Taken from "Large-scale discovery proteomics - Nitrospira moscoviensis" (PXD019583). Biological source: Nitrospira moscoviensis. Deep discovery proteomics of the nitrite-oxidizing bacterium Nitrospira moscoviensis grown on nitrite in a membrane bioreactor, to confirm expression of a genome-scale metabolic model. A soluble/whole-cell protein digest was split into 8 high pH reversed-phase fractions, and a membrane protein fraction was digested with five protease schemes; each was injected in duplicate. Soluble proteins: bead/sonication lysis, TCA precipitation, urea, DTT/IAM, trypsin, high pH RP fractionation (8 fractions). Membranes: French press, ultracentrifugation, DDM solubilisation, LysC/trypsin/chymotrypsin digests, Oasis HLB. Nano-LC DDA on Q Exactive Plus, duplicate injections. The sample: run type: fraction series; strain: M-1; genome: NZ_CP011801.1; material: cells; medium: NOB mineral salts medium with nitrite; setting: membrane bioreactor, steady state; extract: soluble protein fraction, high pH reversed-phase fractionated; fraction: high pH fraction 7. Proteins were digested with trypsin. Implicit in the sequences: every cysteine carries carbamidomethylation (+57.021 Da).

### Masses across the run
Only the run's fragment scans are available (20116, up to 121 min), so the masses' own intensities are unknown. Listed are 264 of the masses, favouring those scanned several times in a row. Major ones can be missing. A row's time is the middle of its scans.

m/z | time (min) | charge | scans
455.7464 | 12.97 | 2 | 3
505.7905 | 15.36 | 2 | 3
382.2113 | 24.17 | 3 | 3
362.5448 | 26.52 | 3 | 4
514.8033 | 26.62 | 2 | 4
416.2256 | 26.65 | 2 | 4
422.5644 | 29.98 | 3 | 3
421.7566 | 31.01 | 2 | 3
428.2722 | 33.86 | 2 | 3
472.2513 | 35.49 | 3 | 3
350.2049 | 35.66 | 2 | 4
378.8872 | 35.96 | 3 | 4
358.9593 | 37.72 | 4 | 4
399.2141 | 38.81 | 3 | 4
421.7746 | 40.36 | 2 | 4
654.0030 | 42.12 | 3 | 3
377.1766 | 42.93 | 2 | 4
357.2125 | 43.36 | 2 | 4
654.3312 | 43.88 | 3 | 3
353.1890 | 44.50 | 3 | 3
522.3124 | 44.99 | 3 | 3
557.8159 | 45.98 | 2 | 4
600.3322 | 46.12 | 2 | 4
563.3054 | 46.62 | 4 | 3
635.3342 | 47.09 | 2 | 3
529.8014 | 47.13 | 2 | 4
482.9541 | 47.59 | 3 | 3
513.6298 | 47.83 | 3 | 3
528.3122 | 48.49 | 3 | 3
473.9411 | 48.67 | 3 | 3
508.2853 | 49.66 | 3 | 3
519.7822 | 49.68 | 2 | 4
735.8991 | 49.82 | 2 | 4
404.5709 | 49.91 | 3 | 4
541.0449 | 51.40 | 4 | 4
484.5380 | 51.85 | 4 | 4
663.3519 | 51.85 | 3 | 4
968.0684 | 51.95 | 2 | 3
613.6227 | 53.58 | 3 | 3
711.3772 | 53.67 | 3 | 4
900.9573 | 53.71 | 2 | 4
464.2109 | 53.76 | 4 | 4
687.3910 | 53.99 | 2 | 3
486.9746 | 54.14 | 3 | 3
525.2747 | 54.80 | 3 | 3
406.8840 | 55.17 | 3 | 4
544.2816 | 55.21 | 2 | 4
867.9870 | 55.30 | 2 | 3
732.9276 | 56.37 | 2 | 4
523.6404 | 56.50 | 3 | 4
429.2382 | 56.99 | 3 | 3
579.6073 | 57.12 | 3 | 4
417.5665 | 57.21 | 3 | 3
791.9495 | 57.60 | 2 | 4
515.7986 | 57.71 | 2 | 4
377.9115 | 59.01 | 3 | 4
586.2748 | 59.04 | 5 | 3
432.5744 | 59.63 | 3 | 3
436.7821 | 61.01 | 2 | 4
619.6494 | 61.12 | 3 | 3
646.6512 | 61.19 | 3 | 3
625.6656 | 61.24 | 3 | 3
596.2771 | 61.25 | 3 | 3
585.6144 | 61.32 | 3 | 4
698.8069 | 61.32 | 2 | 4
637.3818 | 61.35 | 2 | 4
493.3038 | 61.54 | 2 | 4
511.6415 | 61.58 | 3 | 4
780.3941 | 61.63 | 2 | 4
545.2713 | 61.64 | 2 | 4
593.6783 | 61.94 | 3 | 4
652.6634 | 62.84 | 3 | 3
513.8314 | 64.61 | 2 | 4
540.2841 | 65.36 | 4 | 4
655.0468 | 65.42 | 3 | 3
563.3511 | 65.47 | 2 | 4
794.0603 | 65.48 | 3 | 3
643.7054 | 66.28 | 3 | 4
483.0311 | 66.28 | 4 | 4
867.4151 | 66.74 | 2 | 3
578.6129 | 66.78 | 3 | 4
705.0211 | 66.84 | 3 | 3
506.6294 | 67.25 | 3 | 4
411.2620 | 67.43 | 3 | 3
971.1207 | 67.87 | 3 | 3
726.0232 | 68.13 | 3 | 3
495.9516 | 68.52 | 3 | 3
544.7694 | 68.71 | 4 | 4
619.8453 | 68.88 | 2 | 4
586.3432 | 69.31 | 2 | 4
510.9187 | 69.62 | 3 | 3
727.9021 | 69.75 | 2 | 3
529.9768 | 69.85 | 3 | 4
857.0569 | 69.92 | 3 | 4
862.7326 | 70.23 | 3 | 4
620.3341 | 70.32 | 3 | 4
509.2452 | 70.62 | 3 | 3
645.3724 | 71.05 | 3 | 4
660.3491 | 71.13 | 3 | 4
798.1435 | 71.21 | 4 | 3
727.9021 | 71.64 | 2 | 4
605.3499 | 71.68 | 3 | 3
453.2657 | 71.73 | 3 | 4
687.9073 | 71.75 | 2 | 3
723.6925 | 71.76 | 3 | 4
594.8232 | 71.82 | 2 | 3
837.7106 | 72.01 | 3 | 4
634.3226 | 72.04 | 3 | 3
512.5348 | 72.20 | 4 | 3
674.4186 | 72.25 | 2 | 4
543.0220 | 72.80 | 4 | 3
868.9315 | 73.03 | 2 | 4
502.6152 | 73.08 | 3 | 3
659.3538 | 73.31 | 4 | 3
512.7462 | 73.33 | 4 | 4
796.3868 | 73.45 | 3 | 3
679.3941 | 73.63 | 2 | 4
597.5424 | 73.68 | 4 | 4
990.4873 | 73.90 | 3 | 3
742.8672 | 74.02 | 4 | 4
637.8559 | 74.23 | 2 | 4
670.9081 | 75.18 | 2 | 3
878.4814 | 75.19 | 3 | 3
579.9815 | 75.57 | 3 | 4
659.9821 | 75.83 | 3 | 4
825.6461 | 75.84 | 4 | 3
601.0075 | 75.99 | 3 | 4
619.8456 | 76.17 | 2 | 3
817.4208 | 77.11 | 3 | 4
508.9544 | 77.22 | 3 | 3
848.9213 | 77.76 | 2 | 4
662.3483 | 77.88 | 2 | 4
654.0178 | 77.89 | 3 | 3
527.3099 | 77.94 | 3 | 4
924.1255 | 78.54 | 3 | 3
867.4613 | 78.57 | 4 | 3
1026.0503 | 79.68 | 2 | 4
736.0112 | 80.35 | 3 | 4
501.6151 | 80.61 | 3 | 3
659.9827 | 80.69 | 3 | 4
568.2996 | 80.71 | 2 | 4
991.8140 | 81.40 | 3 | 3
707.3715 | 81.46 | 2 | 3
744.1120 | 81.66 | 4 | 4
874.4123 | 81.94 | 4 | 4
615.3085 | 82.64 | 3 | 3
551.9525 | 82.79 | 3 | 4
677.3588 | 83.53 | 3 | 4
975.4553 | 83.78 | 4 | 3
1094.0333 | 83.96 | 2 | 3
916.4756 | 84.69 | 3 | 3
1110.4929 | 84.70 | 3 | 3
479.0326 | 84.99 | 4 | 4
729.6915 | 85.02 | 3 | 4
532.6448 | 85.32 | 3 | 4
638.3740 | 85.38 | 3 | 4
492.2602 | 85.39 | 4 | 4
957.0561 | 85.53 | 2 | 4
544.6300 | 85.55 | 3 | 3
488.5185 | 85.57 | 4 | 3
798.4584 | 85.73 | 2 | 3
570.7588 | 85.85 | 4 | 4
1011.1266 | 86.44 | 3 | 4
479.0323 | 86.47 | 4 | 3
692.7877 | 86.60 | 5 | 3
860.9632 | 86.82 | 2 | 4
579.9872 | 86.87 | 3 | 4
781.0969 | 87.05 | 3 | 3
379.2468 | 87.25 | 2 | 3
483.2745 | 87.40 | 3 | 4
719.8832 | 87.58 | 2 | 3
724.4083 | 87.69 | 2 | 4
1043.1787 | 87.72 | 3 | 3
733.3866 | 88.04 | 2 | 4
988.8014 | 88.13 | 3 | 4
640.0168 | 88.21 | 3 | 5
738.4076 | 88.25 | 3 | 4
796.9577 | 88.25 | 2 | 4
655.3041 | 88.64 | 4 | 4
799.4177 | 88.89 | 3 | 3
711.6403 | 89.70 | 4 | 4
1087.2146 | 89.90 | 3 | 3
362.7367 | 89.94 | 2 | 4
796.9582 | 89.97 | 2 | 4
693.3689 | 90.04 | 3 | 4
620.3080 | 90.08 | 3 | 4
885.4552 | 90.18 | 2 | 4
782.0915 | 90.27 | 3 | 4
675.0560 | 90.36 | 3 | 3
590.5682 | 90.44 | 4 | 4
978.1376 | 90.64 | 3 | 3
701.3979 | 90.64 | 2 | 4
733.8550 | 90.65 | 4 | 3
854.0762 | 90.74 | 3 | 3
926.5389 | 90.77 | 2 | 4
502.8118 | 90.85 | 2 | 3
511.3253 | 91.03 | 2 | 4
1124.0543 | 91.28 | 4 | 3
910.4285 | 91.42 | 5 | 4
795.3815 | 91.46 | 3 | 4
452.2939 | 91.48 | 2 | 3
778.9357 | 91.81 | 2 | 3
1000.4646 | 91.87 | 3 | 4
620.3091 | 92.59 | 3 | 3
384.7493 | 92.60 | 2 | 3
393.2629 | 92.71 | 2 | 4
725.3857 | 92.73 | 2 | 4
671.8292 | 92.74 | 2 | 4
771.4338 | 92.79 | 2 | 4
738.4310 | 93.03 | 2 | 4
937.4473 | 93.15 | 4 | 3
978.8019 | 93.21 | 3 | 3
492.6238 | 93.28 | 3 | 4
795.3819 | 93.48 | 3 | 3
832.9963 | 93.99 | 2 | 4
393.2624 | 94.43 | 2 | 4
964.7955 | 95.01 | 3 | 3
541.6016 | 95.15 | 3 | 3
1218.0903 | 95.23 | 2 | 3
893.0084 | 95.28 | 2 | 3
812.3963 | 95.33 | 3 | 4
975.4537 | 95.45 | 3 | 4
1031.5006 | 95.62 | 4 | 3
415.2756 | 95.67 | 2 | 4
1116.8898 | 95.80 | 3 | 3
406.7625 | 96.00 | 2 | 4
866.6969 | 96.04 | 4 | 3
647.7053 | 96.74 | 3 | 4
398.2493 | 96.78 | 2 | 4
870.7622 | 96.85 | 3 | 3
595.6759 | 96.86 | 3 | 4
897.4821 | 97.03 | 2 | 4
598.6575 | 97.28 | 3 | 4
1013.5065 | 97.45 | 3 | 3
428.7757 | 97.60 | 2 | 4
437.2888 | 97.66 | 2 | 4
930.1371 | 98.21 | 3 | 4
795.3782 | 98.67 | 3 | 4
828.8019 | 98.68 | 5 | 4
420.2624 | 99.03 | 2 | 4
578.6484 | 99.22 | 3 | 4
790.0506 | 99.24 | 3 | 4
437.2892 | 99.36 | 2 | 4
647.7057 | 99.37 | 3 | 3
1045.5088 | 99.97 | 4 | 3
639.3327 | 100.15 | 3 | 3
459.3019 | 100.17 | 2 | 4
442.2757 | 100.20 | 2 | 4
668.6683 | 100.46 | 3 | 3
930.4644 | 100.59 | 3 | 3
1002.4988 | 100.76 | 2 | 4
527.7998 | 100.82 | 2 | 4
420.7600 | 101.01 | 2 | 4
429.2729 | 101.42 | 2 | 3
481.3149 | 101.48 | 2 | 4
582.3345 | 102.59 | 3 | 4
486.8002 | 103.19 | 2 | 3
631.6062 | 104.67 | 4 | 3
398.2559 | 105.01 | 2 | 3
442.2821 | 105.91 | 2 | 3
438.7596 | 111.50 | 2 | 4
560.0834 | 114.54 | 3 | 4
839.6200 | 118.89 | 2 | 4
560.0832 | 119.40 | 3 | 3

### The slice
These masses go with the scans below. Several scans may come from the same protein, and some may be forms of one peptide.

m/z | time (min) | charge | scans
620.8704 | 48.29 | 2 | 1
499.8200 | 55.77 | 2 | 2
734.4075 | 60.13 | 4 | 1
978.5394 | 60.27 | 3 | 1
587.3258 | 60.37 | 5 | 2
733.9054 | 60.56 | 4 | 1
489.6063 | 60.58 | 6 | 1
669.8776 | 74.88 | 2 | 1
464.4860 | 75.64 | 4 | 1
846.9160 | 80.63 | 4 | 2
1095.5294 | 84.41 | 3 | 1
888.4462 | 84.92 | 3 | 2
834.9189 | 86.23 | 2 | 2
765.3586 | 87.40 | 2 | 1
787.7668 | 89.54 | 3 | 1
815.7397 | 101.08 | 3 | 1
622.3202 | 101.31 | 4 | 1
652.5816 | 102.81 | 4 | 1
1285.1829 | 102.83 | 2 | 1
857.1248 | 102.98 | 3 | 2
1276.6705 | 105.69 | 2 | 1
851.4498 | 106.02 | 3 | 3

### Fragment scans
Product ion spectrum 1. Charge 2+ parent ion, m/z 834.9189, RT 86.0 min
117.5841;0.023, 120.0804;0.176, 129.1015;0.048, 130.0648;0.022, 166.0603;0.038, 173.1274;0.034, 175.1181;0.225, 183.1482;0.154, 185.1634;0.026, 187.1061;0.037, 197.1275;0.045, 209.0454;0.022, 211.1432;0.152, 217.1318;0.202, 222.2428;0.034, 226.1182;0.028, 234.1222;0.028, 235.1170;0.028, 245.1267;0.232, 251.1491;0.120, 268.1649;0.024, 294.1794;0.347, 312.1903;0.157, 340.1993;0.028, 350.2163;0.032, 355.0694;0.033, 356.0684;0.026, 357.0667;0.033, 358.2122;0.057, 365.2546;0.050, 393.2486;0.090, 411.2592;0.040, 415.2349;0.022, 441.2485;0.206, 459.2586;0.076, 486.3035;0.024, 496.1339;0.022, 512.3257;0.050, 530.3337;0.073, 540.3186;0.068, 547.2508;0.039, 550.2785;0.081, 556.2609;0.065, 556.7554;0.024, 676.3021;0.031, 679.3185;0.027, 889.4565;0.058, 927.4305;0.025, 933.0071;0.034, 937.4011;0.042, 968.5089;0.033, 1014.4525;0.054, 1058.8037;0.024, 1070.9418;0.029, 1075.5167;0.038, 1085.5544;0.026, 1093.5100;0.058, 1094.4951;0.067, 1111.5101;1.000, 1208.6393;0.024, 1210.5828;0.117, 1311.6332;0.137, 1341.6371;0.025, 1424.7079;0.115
Fragment assignments: 175.12 (y1) | 927.43 (y7) | 1014.45 (y8) | 1111.51 (y9) | 556.26 (y9++) | 1210.58 (y10) | 1311.63 (y11) | 1424.71 (y12) | 245.13 (b2) | 358.21 (b3) | 459.26 (b4) | 676.30 (y5-NH3) | 1093.51 (y9-H2O) | 1094.50 (y9-NH3) | 547.25 (y9-H2O++) | 340.20 (b3-H2O) | 441.25 (b4-H2O) | 540.32 (b5-H2O) | 217.13 (a2) | 183.15 (int. PL-CO) | 197.13 (int. VP) | 211.14 (int. PL) | 294.18 (int. PLT-H2O) | 312.19 (int. PLT) | 411.26 (int. PLTV) | 120.08 (imm F)
Leading candidate: FPLTVPSSFQQFDR (prob. 0.99)
From: Uncharacterized protein (NITMOv2_2068, A0A0K2GC11)

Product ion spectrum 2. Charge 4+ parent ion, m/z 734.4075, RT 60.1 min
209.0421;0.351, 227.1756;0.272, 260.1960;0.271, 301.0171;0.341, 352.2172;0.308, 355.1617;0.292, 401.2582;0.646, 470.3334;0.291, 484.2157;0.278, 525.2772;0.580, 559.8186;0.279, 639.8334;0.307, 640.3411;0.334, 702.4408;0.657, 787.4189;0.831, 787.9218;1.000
Fragment assignments: 787.42 (y13++) | 525.28 (y13+++) | 702.44 (b6) | 401.26 (b7++) | 355.16 (int. PEQ) | 787.92 (y13++ iso1)
Leading candidate: VVLRPHVVFGGPTPPTPEQLKELHER with an M+2 precursor (prob. 0.60)
From: OsmC family protein (NITMOv2_0455, A0A0K2G7D7), if the peptide is right

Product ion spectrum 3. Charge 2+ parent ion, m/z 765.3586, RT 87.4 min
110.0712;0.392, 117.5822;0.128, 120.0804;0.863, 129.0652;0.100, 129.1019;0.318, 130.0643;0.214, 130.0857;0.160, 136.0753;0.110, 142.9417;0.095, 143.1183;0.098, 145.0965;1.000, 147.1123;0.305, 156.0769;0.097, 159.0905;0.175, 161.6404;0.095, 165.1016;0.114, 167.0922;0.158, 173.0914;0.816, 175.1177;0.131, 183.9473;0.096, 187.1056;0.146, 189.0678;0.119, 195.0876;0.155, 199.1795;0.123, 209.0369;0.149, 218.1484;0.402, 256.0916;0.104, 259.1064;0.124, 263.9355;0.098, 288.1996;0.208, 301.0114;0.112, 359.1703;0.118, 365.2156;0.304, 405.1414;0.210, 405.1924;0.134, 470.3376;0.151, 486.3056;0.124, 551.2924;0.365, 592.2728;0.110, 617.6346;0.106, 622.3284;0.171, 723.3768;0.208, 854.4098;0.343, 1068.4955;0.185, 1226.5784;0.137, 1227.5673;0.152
Fragment assignments: 147.11 (y1) | 218.15 (y2) | 365.22 (y3) | 551.29 (y4) | 622.33 (y5) | 723.38 (y6) | 854.41 (y7) | 1226.58 (y11) | 173.09 (b2) | 129.10 (y1-H2O) | 130.09 (y1-NH3) | 145.10 (a2) | 189.07 (int. MG) | 359.17 (int. TAW) | 405.14 (int. MGTD) | 405.19 (int. AWF) | 120.08 (imm F) | 159.09 (imm W)
Leading candidate: TAMGTDVMTAWFAK (prob. 0.99)
From: Uncharacterized protein (NITMOv2_2068, A0A0K2GC11)

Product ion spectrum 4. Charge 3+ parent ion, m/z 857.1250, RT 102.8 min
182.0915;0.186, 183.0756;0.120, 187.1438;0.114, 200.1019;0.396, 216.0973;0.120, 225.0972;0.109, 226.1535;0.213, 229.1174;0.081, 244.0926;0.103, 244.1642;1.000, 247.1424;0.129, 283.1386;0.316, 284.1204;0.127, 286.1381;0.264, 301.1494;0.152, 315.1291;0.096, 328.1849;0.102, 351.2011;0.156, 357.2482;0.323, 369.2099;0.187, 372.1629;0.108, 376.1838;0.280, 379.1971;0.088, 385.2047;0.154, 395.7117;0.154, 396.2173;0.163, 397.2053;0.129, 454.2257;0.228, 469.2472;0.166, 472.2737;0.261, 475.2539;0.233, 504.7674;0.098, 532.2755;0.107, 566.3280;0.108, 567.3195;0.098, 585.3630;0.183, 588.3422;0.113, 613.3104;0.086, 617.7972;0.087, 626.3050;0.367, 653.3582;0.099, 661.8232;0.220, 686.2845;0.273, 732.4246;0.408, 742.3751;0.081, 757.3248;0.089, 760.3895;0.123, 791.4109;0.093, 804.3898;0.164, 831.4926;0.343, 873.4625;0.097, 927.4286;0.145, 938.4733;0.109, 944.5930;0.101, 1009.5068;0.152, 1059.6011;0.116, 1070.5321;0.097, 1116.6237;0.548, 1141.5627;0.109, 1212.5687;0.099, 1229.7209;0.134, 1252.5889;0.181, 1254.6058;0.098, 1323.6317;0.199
Fragment assignments: 244.16 (y2) | 357.25 (y3) | 472.27 (y4) | 585.36 (y5) | 732.42 (y6) | 831.49 (y7) | 1059.60 (y9) | 1116.62 (y10) | 200.10 (b2) | 301.15 (b3) | 226.15 (y2-H2O) | 182.09 (b2-H2O) | 183.08 (b2-NH3) | 283.14 (b3-H2O) | 284.12 (b3-NH3) | 397.21 (b4-NH3) | 454.23 (b5-NH3) | 566.33 (b6-H2O) | 653.36 (b7-H2O) | 395.71 (b8-H2O++) | 938.47 (b9-NH3) | 469.25 (b9-H2O++) | 1009.51 (b10-NH3) | 504.77 (b10-H2O++) | 1252.59 (b12-NH3) | 626.31 (b12-H2O++) | 1323.63 (b13-NH3) | 661.82 (b13-H2O++) | 804.39 (b16-H2O++) | 216.10 (int. QD-CO) | 225.10 (int. SH) | 229.12 (int. DI) | 244.09 (int. QD) | 247.14 (int. VF) | 286.14 (int. LGD) | 315.13 (int. AQD) | 328.18 (int. DIV) | 372.16 (int. SHF) | 376.18 (int. FLD) | 385.20 (int. GDIV) | 475.25 (int. DIVF)
Leading candidate: QATIGISHFAQDALGDIVFLDLPK (prob. 0.99)
From: Glycine cleavage system H protein (gcvH, A0A0K2GBJ0)

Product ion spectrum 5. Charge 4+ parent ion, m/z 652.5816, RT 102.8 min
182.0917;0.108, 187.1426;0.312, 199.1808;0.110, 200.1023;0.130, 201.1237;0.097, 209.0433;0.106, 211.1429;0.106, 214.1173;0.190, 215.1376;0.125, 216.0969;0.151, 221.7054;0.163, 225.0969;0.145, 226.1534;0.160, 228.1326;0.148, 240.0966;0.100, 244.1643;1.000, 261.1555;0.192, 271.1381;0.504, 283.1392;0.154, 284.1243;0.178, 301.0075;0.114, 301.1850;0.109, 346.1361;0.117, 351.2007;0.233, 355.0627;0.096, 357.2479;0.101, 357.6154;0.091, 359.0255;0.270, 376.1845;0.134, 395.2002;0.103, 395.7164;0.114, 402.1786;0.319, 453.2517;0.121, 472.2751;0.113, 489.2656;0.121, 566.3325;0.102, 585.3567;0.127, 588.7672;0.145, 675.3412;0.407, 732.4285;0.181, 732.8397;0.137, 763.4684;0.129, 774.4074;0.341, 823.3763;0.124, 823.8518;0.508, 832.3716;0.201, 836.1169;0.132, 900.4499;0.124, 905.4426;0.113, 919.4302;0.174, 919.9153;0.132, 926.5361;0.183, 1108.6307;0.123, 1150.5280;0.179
Fragment assignments: 244.16 (y2) | 357.25 (y3) | 472.28 (y4) | 585.36 (y5) | 732.43 (y6) | 900.45 (y16++) | 200.10 (b2) | 832.37 (b16++) | 226.15 (y2-H2O) | 182.09 (b2-H2O) | 283.14 (b3-H2O) | 284.12 (b3-NH3) | 453.25 (b5-H2O) | 566.33 (b6-H2O) | 395.72 (b8-H2O++) | 823.38 (b16-H2O++) | 823.85 (b16-NH3++) | 376.18 (int. FLD) | 395.20 (int. GISH) | 489.27 (int. FLDL)
Leading candidate: QATIGISHFAQDALGDIVFLDLPK, carrying a calcium ion in place of two protons (+37.947 Da) at an undetermined site (prob. 0.40)
From: Glycine cleavage system H protein (gcvH, A0A0K2GBJ0), if the peptide is right

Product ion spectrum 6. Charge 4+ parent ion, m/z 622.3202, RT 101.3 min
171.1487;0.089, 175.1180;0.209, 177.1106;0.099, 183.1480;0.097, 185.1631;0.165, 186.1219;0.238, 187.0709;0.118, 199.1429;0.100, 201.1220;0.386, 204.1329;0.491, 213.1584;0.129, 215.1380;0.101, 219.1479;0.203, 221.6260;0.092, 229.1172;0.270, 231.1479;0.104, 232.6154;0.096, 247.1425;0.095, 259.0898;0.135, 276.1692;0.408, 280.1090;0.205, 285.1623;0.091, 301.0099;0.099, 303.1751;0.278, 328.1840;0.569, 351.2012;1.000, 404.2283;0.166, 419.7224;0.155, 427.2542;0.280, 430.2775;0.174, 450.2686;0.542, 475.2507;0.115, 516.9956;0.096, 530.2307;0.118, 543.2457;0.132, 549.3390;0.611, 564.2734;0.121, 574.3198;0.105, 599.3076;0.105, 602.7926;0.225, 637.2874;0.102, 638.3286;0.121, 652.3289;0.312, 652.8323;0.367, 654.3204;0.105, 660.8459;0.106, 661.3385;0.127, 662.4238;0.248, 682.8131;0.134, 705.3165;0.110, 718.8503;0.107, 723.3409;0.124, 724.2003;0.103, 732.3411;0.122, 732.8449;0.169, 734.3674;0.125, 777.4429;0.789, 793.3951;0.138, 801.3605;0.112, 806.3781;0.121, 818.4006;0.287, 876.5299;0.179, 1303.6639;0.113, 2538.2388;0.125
Fragment assignments: 204.13 (y2) | 351.20 (y3) | 450.27 (y4) | 549.34 (y5) | 662.42 (y6) | 777.44 (y7) | 276.17 (b2) | 404.23 (b3) | 705.32 (b6) | 818.40 (b7) | 602.79 (b10++) | 1303.66 (b11) | 652.33 (b11++) | 732.34 (b12++) | 186.12 (y2-H2O) | 723.34 (b12-H2O++) | 171.15 (int. VV-CO) | 185.16 (int. IV-CO) | 199.14 (int. VV) | 201.12 (int. EV-CO) | 213.16 (int. IV) | 219.15 (int. FV-CO) | 229.12 (int. EV) | 247.14 (int. FV) | 259.09 (int. EE) | 328.18 (int. VDI) | 427.25 (int. VDIV) | 475.25 (int. FVDI) | 652.83 (b11++ iso1) | 732.84 (b12++ iso1)
Leading candidate: FKQGDELKEEVCFVDIVVFGK (prob. 0.99)
From: Single-stranded DNA-binding protein (ssb, A0A0K2G806)

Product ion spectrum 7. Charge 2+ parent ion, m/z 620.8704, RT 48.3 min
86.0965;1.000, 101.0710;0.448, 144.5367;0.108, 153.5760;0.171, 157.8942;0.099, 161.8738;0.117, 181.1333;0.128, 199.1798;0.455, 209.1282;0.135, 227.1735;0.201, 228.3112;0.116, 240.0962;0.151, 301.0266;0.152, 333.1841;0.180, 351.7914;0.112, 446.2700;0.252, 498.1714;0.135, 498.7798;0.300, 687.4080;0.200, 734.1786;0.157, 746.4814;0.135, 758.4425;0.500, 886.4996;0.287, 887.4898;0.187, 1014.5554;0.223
Fragment assignments: 333.18 (y3) | 446.27 (y4) | 687.41 (y6) | 758.44 (y7) | 886.50 (y8) | 1014.56 (y9) | 227.17 (b2) | 498.78 (y9-H2O++) | 199.18 (a2) | 86.10 (imm L/I) | 101.07 (imm Q)
Leading candidate: ILQQAQLLASR (prob. 0.99)
From: Tetratricopeptide repeat protein (NITMOv2_1861, A0A0K2GBD6)

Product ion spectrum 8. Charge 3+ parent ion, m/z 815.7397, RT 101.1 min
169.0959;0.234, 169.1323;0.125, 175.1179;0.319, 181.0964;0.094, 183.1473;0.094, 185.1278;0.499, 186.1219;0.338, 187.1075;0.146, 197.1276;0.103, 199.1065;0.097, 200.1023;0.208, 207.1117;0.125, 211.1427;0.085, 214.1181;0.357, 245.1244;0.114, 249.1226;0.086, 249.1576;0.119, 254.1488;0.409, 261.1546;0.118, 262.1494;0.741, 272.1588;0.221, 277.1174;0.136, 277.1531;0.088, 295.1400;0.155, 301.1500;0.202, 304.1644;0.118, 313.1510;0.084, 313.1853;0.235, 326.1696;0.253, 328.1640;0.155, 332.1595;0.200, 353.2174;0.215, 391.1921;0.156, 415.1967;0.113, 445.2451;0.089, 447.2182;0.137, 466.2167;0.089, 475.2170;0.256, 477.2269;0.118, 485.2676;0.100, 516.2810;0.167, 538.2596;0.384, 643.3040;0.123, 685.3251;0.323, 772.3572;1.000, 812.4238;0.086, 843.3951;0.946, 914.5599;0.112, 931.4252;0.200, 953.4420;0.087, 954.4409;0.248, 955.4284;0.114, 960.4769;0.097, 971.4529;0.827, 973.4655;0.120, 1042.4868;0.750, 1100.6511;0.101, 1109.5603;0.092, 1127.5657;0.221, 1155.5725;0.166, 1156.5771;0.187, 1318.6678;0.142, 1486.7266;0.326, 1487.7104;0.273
Fragment assignments: 175.12 (y1) | 262.15 (y2) | 391.19 (y3) | 538.26 (y4) | 685.33 (y5) | 772.36 (y6) | 843.40 (y7) | 971.45 (y8) | 1042.49 (y9) | 1155.57 (y10) | 1486.73 (y13) | 185.13 (b2) | 272.16 (b3) | 485.27 (b5) | 1127.57 (b11) | 245.12 (y2-NH3) | 953.44 (y8-H2O) | 477.23 (y8-H2O++) | 254.15 (b3-H2O) | 353.22 (b4-H2O) | 812.42 (b8-H2O) | 1109.56 (b11-H2O) | 169.10 (int. PA) | 181.10 (int. PT-H2O) | 186.12 (int. VN-CO) | 187.11 (int. SV) | 199.11 (int. PT) | 200.10 (int. AQ) | 214.12 (int. VN) | 249.12 (int. TF) | 249.16 (int. YL-CO) | 277.12 (int. FE) | 277.15 (int. YL) | 295.14 (int. FF) | 301.15 (int. SVN) | 313.15 (int. NPT) | 313.19 (int. LAQ) | 332.16 (int. PAY) | 445.25 (int. PAYL) | 475.22 (int. PTFE) | 516.28 (int. PAYLA) | 643.30 (int. PTFEPA) | 1156.58 (y10 iso1)
Leading candidate: AISVNPTFEPAYLAQASFFESR (prob. 0.99)
From: Uncharacterized protein (NITMOv2_3773, A0A0K2GH35)

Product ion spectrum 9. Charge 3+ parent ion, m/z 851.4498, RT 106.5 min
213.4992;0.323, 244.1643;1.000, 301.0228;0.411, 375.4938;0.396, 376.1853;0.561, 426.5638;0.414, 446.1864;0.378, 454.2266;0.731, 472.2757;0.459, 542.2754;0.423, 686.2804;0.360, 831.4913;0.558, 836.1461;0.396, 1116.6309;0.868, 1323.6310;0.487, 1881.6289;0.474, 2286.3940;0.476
Compared with scan 4, the neutral mass is about 17.03 Da lighter. Recurring here: scan 4's y2, y4, y7 and y10.
Fragment assignments: 244.16 (y2) | 472.28 (y4) | 831.49 (y7) | 1116.63 (y10) | 454.23 (b5) | 1323.63 (b13) | 376.19 (int. FLD)
Leading candidate: (-17.03)-QATIGISHFAQDALGDIVFLDLPK (prob. 0.90)
From: Glycine cleavage system H protein (gcvH, A0A0K2GBJ0)

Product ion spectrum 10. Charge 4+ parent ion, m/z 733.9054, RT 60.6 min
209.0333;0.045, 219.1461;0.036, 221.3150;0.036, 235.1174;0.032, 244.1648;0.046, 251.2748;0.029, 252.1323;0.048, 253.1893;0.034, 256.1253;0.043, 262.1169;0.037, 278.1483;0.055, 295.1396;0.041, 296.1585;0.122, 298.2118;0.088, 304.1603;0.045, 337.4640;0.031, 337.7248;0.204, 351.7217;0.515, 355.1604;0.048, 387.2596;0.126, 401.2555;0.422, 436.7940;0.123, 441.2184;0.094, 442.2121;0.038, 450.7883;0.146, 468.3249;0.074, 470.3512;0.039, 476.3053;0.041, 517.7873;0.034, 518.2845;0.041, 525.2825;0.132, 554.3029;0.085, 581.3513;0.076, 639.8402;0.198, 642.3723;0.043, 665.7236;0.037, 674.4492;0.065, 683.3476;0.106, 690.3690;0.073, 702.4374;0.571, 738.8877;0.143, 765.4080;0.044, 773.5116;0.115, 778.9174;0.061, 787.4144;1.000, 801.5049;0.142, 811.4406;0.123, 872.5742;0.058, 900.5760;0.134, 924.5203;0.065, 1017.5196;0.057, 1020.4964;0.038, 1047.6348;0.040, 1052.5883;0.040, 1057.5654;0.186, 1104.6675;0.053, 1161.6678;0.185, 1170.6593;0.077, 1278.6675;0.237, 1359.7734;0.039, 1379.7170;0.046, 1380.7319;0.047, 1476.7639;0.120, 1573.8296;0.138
Fragment assignments: 304.16 (y2) | 441.22 (y3) | 554.30 (y4) | 683.35 (y5) | 811.44 (y6) | 924.52 (y7) | 1052.59 (y8) | 1278.67 (y10) | 639.84 (y10++) | 1379.72 (y11) | 690.37 (y11++) | 1476.76 (y12) | 738.89 (y12++) | 1573.83 (y13) | 787.41 (y13++) | 525.28 (y13+++) | 468.32 (b4) | 702.44 (b6) | 351.72 (b6++) | 801.50 (b7) | 401.26 (b7++) | 900.58 (b8) | 450.79 (b8++) | 1047.63 (b9) | 1104.67 (b10) | 1161.67 (b11) | 581.35 (b11++) | 1359.77 (b13) | 517.79 (y8-H2O++) | 518.28 (y8-NH3++) | 778.92 (y13-NH3++) | 1057.57 (y19-H2O++) | 773.51 (a7) | 872.57 (a8) | 235.12 (int. PH) | 256.13 (int. GPT) | 262.12 (int. FGG) | 278.15 (int. PTP-H2O) | 296.16 (int. PTP) | 355.16 (int. PEQ) | 1380.73 (y11 iso1)
Leading candidate: VVLRPHVVFGGPTPPTPEQLKELHER (prob. 0.99)
From: OsmC family protein (NITMOv2_0455, A0A0K2G7D7)

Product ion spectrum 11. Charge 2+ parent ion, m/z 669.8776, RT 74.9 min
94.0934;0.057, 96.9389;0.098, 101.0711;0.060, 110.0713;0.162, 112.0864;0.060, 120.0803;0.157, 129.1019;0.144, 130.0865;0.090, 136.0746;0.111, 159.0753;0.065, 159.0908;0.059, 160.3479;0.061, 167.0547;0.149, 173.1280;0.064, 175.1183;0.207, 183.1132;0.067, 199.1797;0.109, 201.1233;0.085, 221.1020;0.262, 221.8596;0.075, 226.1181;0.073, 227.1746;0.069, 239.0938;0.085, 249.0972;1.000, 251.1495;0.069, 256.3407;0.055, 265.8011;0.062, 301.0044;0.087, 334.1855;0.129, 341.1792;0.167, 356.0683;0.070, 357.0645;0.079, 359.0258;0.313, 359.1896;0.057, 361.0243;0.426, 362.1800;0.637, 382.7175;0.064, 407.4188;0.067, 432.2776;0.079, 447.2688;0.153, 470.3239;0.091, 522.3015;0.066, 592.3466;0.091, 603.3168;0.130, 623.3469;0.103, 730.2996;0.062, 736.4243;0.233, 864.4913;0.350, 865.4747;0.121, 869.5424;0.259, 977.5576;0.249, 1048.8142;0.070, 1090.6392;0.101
Fragment assignments: 175.12 (y1) | 623.35 (y5) | 736.42 (y6) | 864.49 (y7) | 977.56 (y8) | 1090.64 (y9) | 249.10 (b2) | 362.18 (b3) | 603.32 (b5) | 221.10 (a2) | 334.19 (a3) | 199.18 (int. LI-CO) | 227.17 (int. LI) | 251.15 (int. HL) | 101.07 (imm Q) | 110.07 (imm H) | 112.09 (imm R-NH3) | 136.07 (imm Y)
Leading candidate: (-17.03)-QHLIQLYIATR (prob. 0.99)
From: Uncharacterized protein (NITMOv2_3773, A0A0K2GH35)

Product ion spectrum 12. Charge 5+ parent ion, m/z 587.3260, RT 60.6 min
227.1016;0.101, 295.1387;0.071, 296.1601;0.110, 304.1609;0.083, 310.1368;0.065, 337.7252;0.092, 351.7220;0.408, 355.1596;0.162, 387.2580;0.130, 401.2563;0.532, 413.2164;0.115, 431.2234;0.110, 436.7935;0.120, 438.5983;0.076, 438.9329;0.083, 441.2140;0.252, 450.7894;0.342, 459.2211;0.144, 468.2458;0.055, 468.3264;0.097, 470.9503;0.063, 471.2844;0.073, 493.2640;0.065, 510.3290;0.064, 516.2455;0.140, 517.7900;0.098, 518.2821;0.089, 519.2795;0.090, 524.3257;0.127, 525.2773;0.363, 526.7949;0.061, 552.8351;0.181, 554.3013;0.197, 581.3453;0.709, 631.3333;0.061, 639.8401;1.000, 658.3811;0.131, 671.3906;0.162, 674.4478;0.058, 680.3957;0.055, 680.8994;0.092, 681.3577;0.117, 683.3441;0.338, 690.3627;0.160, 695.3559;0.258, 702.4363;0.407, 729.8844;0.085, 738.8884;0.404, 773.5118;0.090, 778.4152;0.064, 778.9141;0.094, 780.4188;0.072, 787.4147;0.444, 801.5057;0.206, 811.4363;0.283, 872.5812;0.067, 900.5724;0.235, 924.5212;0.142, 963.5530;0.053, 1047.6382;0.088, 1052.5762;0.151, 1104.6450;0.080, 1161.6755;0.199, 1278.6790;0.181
The same neutral mass as scan 10, in a different charge state and at about the same time. Recurring here: scan 10's y7, y8, y10, y10++, y11++, y12++, y13++ and y13+++.
Fragment assignments: 304.16 (y2) | 441.21 (y3) | 554.30 (y4) | 683.34 (y5) | 811.44 (y6) | 924.52 (y7) | 1052.58 (y8) | 526.79 (y8++) | 1278.68 (y10) | 639.84 (y10++) | 690.36 (y11++) | 738.89 (y12++) | 787.41 (y13++) | 525.28 (y13+++) | 468.33 (b4) | 702.44 (b6) | 351.72 (b6++) | 801.51 (b7) | 401.26 (b7++) | 900.57 (b8) | 450.79 (b8++) | 1047.64 (b9) | 524.33 (b9++) | 552.84 (b10++) | 1161.68 (b11) | 581.35 (b11++) | 680.40 (b13++) | 517.79 (y8-H2O++) | 518.28 (y8-NH3++) | 681.36 (y11-H2O++) | 729.88 (y12-H2O++) | 778.42 (y13-H2O++) | 671.39 (b13-H2O++) | 773.51 (a7) | 872.58 (a8) | 227.10 (int. PE) | 296.16 (int. PTP) | 355.16 (int. PEQ) | 468.25 (int. PEQL) | 778.91 (y13-H2O++ iso1)
Leading candidate: VVLRPHVVFGGPTPPTPEQLKELHER (prob. 0.99)
From: OsmC family protein (NITMOv2_0455, A0A0K2G7D7)

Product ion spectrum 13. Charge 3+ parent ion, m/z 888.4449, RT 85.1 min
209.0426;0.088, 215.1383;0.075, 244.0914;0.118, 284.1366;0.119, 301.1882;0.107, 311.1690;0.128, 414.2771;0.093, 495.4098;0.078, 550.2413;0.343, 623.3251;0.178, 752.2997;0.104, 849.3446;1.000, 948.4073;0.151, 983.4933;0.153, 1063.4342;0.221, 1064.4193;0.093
Fragment assignments: 550.24 (y5) | 752.30 (y7) | 849.34 (y8) | 948.41 (y9) | 1063.43 (y10) | 311.17 (b4-H2O) | 215.14 (int. TL) | 244.09 (int. QD) | 284.14 (int. PW)
Leading candidate: GLGTLGAYKPWLTIQDVPSDGCASR with an M+1 precursor (prob. 0.60)
From: Tn7-like transposition protein A (NITMOv2_4280, A0A0K2GJ44), if the peptide is right

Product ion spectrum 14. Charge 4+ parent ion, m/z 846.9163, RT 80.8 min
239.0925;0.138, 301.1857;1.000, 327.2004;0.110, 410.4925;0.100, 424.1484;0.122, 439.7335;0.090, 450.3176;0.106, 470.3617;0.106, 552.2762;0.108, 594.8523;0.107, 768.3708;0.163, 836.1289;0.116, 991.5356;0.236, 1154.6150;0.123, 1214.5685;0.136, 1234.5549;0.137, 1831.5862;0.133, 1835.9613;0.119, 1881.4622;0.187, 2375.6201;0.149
Fragment assignments: no assignments
Leading candidate: no reliable match

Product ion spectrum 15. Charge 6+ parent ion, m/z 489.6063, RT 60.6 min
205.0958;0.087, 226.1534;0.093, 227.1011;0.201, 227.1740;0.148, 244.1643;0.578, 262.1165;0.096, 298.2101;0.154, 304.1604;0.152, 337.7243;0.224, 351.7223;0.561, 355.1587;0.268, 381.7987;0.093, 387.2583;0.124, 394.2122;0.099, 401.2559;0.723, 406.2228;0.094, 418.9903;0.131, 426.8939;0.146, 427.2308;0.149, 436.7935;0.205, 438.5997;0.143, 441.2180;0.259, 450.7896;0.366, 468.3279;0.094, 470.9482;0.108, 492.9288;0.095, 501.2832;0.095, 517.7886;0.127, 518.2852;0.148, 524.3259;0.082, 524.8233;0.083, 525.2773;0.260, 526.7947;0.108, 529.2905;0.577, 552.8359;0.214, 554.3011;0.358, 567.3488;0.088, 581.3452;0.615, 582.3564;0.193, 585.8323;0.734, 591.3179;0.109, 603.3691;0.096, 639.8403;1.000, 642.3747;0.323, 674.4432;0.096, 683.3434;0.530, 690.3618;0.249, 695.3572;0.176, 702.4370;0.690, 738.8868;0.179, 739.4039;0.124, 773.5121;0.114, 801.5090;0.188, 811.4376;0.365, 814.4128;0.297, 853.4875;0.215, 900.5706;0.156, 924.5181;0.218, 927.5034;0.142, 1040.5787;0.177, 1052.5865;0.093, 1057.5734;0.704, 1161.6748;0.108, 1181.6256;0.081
Same neutral mass as scan 12, at another charge and at about the same time. Shared peaks include scan 12's y6, y7, y8, y8++, y10++, y11++, y12++ and y13+++.
Fragment assignments: 304.16 (y2) | 441.22 (y3) | 554.30 (y4) | 683.34 (y5) | 811.44 (y6) | 406.22 (y6++) | 924.52 (y7) | 1052.59 (y8) | 526.79 (y8++) | 1181.63 (y9) | 591.32 (y9++) | 639.84 (y10++) | 426.89 (y10+++) | 690.36 (y11++) | 738.89 (y12++) | 492.93 (y12+++) | 525.28 (y13+++) | 468.33 (b4) | 702.44 (b6) | 351.72 (b6++) | 801.51 (b7) | 401.26 (b7++) | 900.57 (b8) | 450.79 (b8++) | 524.33 (b9++) | 552.84 (b10++) | 1161.67 (b11) | 581.35 (b11++) | 517.79 (y8-H2O++) | 518.29 (y8-NH3++) | 226.15 (b4-NH3++) | 674.44 (a6) | 773.51 (a7) | 205.10 (int. FG) | 227.10 (int. PE) | 262.12 (int. FGG) | 355.16 (int. PEQ) | 427.23 (y10+++ iso1) | 524.82 (b9++ iso1)
Leading candidate: VVLRPHVVFGGPTPPTPEQLKELHER (prob. 0.99)
From: OsmC family protein (NITMOv2_0455, A0A0K2G7D7)

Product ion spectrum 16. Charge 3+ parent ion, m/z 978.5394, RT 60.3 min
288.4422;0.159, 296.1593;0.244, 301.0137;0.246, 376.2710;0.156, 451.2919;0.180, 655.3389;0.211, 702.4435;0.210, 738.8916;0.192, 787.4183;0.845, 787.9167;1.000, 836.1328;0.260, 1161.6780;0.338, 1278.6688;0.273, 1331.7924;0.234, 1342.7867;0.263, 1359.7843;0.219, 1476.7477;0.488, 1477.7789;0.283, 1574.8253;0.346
Fragment assignments: 1278.67 (y10) | 738.89 (y12++) | 787.42 (y13++) | 702.44 (b6) | 1161.68 (b11) | 1359.78 (b13) | 1331.79 (a13) | 296.16 (int. PTP) | 787.92 (y13++ iso1)
Leading candidate: VVLRPHVVFGGPTPPTPEQLKELHER with an M+1 precursor (prob. 0.60)
From: OsmC family protein (NITMOv2_0455, A0A0K2G7D7), if the peptide is right

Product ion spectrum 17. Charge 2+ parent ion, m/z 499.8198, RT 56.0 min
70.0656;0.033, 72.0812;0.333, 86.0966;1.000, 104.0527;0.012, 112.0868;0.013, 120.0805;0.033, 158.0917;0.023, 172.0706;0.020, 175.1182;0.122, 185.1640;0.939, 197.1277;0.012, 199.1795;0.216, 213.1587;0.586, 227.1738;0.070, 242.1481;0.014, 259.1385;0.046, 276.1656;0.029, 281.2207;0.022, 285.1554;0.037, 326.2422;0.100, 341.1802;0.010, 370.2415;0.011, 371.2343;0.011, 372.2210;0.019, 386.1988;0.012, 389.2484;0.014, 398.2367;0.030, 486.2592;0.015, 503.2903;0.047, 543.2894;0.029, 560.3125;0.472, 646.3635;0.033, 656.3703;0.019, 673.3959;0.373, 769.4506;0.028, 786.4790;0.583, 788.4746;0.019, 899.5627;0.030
Fragment assignments: 175.12 (y1) | 276.17 (y2) | 389.25 (y3) | 503.29 (y4) | 560.31 (y5) | 673.40 (y6) | 786.48 (y7) | 899.56 (y8) | 213.16 (b2) | 326.24 (b3) | 158.09 (y1-NH3) | 259.14 (y2-NH3) | 371.23 (y3-H2O) | 372.22 (y3-NH3) | 543.29 (y5-NH3) | 656.37 (y6-NH3) | 769.45 (y7-NH3) | 185.16 (a2) | 172.07 (int. GN) | 199.18 (int. IL-CO) | 227.17 (int. IL) | 285.16 (int. IGN) | 386.20 (int. GNLT) | 398.24 (int. LIGN) | 72.08 (imm V) | 86.10 (imm L/I) | 112.09 (imm R-NH3)
Leading candidate: VILIGNLTR (prob. 0.99)
From: Single-stranded DNA-binding protein (ssb, A0A0K2G806)

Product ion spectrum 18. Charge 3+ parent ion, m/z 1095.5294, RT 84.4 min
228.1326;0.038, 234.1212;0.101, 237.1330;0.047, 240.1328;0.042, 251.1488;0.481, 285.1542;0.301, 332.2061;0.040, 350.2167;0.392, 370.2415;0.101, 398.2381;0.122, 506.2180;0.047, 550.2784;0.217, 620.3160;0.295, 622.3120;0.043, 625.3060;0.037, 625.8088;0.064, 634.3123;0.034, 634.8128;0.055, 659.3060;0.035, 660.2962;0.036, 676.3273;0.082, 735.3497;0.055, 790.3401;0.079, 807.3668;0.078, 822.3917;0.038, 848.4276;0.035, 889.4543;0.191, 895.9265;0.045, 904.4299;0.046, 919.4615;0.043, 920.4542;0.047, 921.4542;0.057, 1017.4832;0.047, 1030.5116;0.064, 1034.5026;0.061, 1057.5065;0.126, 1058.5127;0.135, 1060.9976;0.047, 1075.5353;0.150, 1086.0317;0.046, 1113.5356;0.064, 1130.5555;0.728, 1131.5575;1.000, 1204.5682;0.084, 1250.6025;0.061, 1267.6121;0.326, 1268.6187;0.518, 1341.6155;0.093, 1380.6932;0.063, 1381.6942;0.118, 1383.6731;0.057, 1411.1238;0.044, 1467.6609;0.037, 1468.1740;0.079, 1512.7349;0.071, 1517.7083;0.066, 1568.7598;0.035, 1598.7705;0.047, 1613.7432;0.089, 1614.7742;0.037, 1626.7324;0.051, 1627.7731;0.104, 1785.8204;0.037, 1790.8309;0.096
Fragment assignments: no assignments
Leading candidate: no peptide assigned
A peptide near this m/z would explain some peaks: VANLYDMIHPNALDNMTVR (2+, m/z 1094.03): 285.15 (b3) | 398.24 (b4) | 620.32 (y5) | 676.33 (b6) | 735.35 (y6) | 807.37 (b7) | 848.43 (y7) | 919.46 (y8) | 920.45 (b8) | 1057.51 (b9) | 1130.56 (y10)

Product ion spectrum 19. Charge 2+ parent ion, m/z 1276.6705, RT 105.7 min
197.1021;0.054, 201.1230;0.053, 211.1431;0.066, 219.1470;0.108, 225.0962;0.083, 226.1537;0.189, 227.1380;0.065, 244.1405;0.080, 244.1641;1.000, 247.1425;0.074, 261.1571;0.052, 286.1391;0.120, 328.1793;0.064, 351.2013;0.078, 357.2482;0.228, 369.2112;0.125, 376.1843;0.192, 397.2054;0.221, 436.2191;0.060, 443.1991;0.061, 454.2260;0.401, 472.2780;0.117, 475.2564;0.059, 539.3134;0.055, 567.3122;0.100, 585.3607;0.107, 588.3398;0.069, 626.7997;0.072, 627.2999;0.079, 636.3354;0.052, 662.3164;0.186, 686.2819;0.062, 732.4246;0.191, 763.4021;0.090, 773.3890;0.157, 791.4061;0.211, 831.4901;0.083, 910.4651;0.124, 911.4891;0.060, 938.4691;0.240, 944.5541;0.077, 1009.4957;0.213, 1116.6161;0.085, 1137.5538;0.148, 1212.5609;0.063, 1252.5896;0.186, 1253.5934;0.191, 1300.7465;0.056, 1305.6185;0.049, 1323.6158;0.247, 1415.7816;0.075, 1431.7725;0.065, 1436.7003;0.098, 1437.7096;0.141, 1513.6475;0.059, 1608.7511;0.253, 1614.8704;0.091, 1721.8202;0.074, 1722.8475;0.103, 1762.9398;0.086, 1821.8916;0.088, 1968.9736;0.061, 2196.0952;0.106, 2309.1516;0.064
The same neutral mass as scan 9, in a different charge state. Recurring here: that scan's b5, b13, y2, y4, y7 and y10.
Fragment assignments: 244.16 (y2) | 357.25 (y3) | 472.28 (y4) | 585.36 (y5) | 732.42 (y6) | 831.49 (y7) | 1116.62 (y10) | 1300.75 (y12) | 1415.78 (y13) | 1614.87 (y15) | 397.21 (b4) | 454.23 (b5) | 567.31 (b6) | 791.41 (b8) | 938.47 (b9) | 1009.50 (b10) | 1137.55 (b11) | 1252.59 (b12) | 626.80 (b12++) | 1323.62 (b13) | 662.32 (b13++) | 1436.70 (b14) | 1608.75 (b16) | 1721.82 (b17) | 2196.10 (b21) | 2309.15 (b22) | 226.15 (y2-H2O) | 227.14 (y2-NH3) | 763.40 (y14-H2O++) | 1968.97 (y18-NH3) | 436.22 (b5-H2O) | 636.34 (b7-H2O) | 773.39 (b8-H2O) | 1305.62 (b13-H2O) | 369.21 (a4) | 539.31 (a6) | 197.10 (int. SH-CO) | 201.12 (int. IS) | 211.14 (int. LP) | 219.15 (int. VF-CO) | 225.10 (int. SH) | 247.14 (int. VF) | 261.16 (int. FL) | 286.14 (int. LGD) | 376.18 (int. FLD) | 443.20 (int. SHFA) | 627.30 (b12++ iso1) | 1253.59 (b12 iso1) | 1437.71 (b14 iso1)
Leading candidate: (-17.03)-QATIGISHFAQDALGDIVFLDLPK (prob. 0.99)
From: Glycine cleavage system H protein (gcvH, A0A0K2GBJ0)

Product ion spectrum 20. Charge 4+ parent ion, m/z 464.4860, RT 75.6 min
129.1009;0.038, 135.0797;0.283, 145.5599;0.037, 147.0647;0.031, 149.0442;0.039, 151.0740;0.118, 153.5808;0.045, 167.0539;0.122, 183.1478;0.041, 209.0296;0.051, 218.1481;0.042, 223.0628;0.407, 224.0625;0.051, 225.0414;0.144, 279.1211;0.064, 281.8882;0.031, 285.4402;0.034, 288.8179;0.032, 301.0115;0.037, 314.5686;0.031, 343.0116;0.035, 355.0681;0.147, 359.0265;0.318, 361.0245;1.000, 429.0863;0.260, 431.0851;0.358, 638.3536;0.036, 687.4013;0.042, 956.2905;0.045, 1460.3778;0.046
Fragment assignments: 218.15 (y2) | 687.40 (y6) | 129.10 (y1-H2O)
Leading candidate: KDVDSAYM(+15.99)NKVELQAK (prob. 0.60)

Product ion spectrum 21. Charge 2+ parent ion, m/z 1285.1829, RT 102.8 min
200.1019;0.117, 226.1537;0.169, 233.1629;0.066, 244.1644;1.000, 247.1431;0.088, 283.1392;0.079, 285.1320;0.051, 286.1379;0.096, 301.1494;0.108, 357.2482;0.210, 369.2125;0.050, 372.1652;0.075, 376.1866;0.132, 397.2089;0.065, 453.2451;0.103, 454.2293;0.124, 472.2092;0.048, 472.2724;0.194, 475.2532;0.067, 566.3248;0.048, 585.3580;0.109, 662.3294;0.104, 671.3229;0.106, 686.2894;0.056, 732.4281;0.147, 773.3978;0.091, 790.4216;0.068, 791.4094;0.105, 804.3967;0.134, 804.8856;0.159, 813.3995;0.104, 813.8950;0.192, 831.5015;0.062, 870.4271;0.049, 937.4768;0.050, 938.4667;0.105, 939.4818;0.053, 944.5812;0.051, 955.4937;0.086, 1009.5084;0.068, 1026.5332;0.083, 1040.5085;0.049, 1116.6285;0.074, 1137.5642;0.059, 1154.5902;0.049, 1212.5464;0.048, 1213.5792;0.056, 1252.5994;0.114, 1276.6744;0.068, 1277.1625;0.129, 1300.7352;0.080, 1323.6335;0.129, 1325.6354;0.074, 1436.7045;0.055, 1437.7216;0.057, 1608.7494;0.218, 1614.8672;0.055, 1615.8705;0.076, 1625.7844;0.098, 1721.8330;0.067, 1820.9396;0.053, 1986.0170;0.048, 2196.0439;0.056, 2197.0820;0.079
The same neutral mass as scan 4, at another charge and at about the same time. Recurring here: that scan's b3, y2, y3, y4, y5, y6, y7 and y10.
Fragment assignments: 244.16 (y2) | 357.25 (y3) | 472.27 (y4) | 585.36 (y5) | 732.43 (y6) | 831.50 (y7) | 944.58 (y8) | 1116.63 (y10) | 1300.74 (y12) | 1614.87 (y15) | 1986.02 (y18) | 200.10 (b2) | 301.15 (b3) | 955.49 (b9) | 1026.53 (b10) | 1154.59 (b11) | 1625.78 (b16) | 813.40 (b16++) | 226.15 (y2-H2O) | 283.14 (b3-H2O) | 397.21 (b4-NH3) | 453.25 (b5-H2O) | 454.23 (b5-NH3) | 566.32 (b6-H2O) | 790.42 (b8-H2O) | 791.41 (b8-NH3) | 937.48 (b9-H2O) | 938.47 (b9-NH3) | 1009.51 (b10-NH3) | 1137.56 (b11-NH3) | 1252.60 (b12-NH3) | 1323.63 (b13-NH3) | 1436.70 (b14-NH3) | 1608.75 (b16-NH3) | 804.40 (b16-H2O++) | 804.89 (b16-NH3++) | 1721.83 (b17-NH3) | 1276.67 (prec-NH3++) | 247.14 (int. VF) | 285.13 (int. HF) | 286.14 (int. LGD) | 372.17 (int. SHF) | 376.19 (int. FLD) | 475.25 (int. DIVF) | 813.90 (b16++ iso1) | 1615.87 (y15 iso1)
Leading candidate: QATIGISHFAQDALGDIVFLDLPK (prob. 0.99)
From: Glycine cleavage system H protein (gcvH, A0A0K2GBJ0)

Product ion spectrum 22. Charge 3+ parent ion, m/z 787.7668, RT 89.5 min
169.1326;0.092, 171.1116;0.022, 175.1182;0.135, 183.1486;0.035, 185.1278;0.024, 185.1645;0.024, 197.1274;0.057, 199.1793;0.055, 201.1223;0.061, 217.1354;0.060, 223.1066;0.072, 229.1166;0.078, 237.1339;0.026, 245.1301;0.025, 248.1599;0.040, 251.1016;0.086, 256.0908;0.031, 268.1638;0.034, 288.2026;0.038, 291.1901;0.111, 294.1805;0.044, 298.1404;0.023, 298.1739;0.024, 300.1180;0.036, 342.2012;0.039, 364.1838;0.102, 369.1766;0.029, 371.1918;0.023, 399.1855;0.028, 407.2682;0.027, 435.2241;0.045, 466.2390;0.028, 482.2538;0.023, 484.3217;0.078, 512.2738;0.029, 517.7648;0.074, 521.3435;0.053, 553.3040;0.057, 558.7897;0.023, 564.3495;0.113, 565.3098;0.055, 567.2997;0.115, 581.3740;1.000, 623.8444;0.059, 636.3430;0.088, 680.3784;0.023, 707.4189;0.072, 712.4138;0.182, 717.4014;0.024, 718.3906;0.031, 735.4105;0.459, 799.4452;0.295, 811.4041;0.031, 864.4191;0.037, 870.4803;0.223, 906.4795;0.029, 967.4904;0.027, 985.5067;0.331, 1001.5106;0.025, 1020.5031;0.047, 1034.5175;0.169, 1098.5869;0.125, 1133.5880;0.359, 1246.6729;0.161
Fragment assignments: no assignments
Leading candidate: unidentified
A peptide near this m/z would explain some peaks: GITNLHVPSDVIIDASM(+15.99)PPVIR (3+, m/z 787.42): 171.11 (b2) | 175.12 (y1) | 288.20 (y2) | 484.32 (y4) | 581.37 (y5) | 636.34 (b6) | 735.41 (b7) | 1001.51 (y9) | 1133.59 (b11) | 1246.67 (b12)

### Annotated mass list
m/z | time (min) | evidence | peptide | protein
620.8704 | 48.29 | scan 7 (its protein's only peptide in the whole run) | ILQQAQLLASR | Tetratricopeptide repeat protein (A0A0K2GBD6) (rests on one peptide)
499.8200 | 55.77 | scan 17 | VILIGNLTR | ssb
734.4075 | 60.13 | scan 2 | VVLRPHVVFGGPTPPTPEQLKELHER with an M+2 precursor (uncertain) | OsmC family protein (A0A0K2G7D7), if the peptide is right
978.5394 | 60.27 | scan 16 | VVLRPHVVFGGPTPPTPEQLKELHER with an M+1 precursor (uncertain) | OsmC family protein (A0A0K2G7D7), if the peptide is right
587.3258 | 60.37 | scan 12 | VVLRPHVVFGGPTPPTPEQLKELHER | OsmC family protein (A0A0K2G7D7)
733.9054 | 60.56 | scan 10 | VVLRPHVVFGGPTPPTPEQLKELHER | OsmC family protein (A0A0K2G7D7)
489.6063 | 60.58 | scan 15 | VVLRPHVVFGGPTPPTPEQLKELHER | OsmC family protein (A0A0K2G7D7)
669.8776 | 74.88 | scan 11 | (-17.03)-QHLIQLYIATR | Uncharacterized protein (A0A0K2GH35)
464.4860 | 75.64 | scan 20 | KDVDSAYM(+15.99)NKVELQAK (uncertain) | -
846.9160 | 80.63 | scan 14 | unassigned | -
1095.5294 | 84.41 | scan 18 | unassigned | -
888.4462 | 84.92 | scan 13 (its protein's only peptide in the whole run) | GLGTLGAYKPWLTIQDVPSDGCASR with an M+1 precursor (uncertain) | Tn7-like transposition protein A (A0A0K2GJ44), if the peptide is right (rests on one peptide)
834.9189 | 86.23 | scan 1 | FPLTVPSSFQQFDR | Uncharacterized protein (A0A0K2GC11)
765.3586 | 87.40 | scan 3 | TAMGTDVMTAWFAK | Uncharacterized protein (A0A0K2GC11)
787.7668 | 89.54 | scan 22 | unassigned | -
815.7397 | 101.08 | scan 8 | AISVNPTFEPAYLAQASFFESR | Uncharacterized protein (A0A0K2GH35)
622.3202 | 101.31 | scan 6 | FKQGDELKEEVCFVDIVVFGK | ssb
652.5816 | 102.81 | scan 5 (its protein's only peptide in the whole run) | QATIGISHFAQDALGDIVFLDLPK and a calcium ion in place of two protons (+37.947 Da), position not fixed by the fragments (only a guess) | gcvH, if the peptide is right (rests on one peptide)
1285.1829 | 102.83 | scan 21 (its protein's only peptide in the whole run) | QATIGISHFAQDALGDIVFLDLPK | gcvH (rests on one peptide)
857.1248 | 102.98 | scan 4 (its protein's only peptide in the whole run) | QATIGISHFAQDALGDIVFLDLPK | gcvH (rests on one peptide)
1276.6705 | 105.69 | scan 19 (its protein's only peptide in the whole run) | (-17.03)-QATIGISHFAQDALGDIVFLDLPK | gcvH (rests on one peptide)
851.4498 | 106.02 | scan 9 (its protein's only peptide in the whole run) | (-17.03)-QATIGISHFAQDALGDIVFLDLPK | gcvH (rests on one peptide)

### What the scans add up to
- Scans 1 and 3: 2 peptides of Uncharacterized protein (NITMOv2_2068, A0A0K2GC11). These scans cover residues 135-148 and 209-222 of its 297 residues.
- Scans 6 and 17: 2 peptides of Single-stranded DNA-binding protein (ssb, A0A0K2G806). These scans cover residues 7-15 and 39-59 of its 136 residues.
- Scans 8 and 11: 2 peptides of Uncharacterized protein (NITMOv2_3773, A0A0K2GH35). These scans cover residues 204-225 and 251-261 of its 592 residues.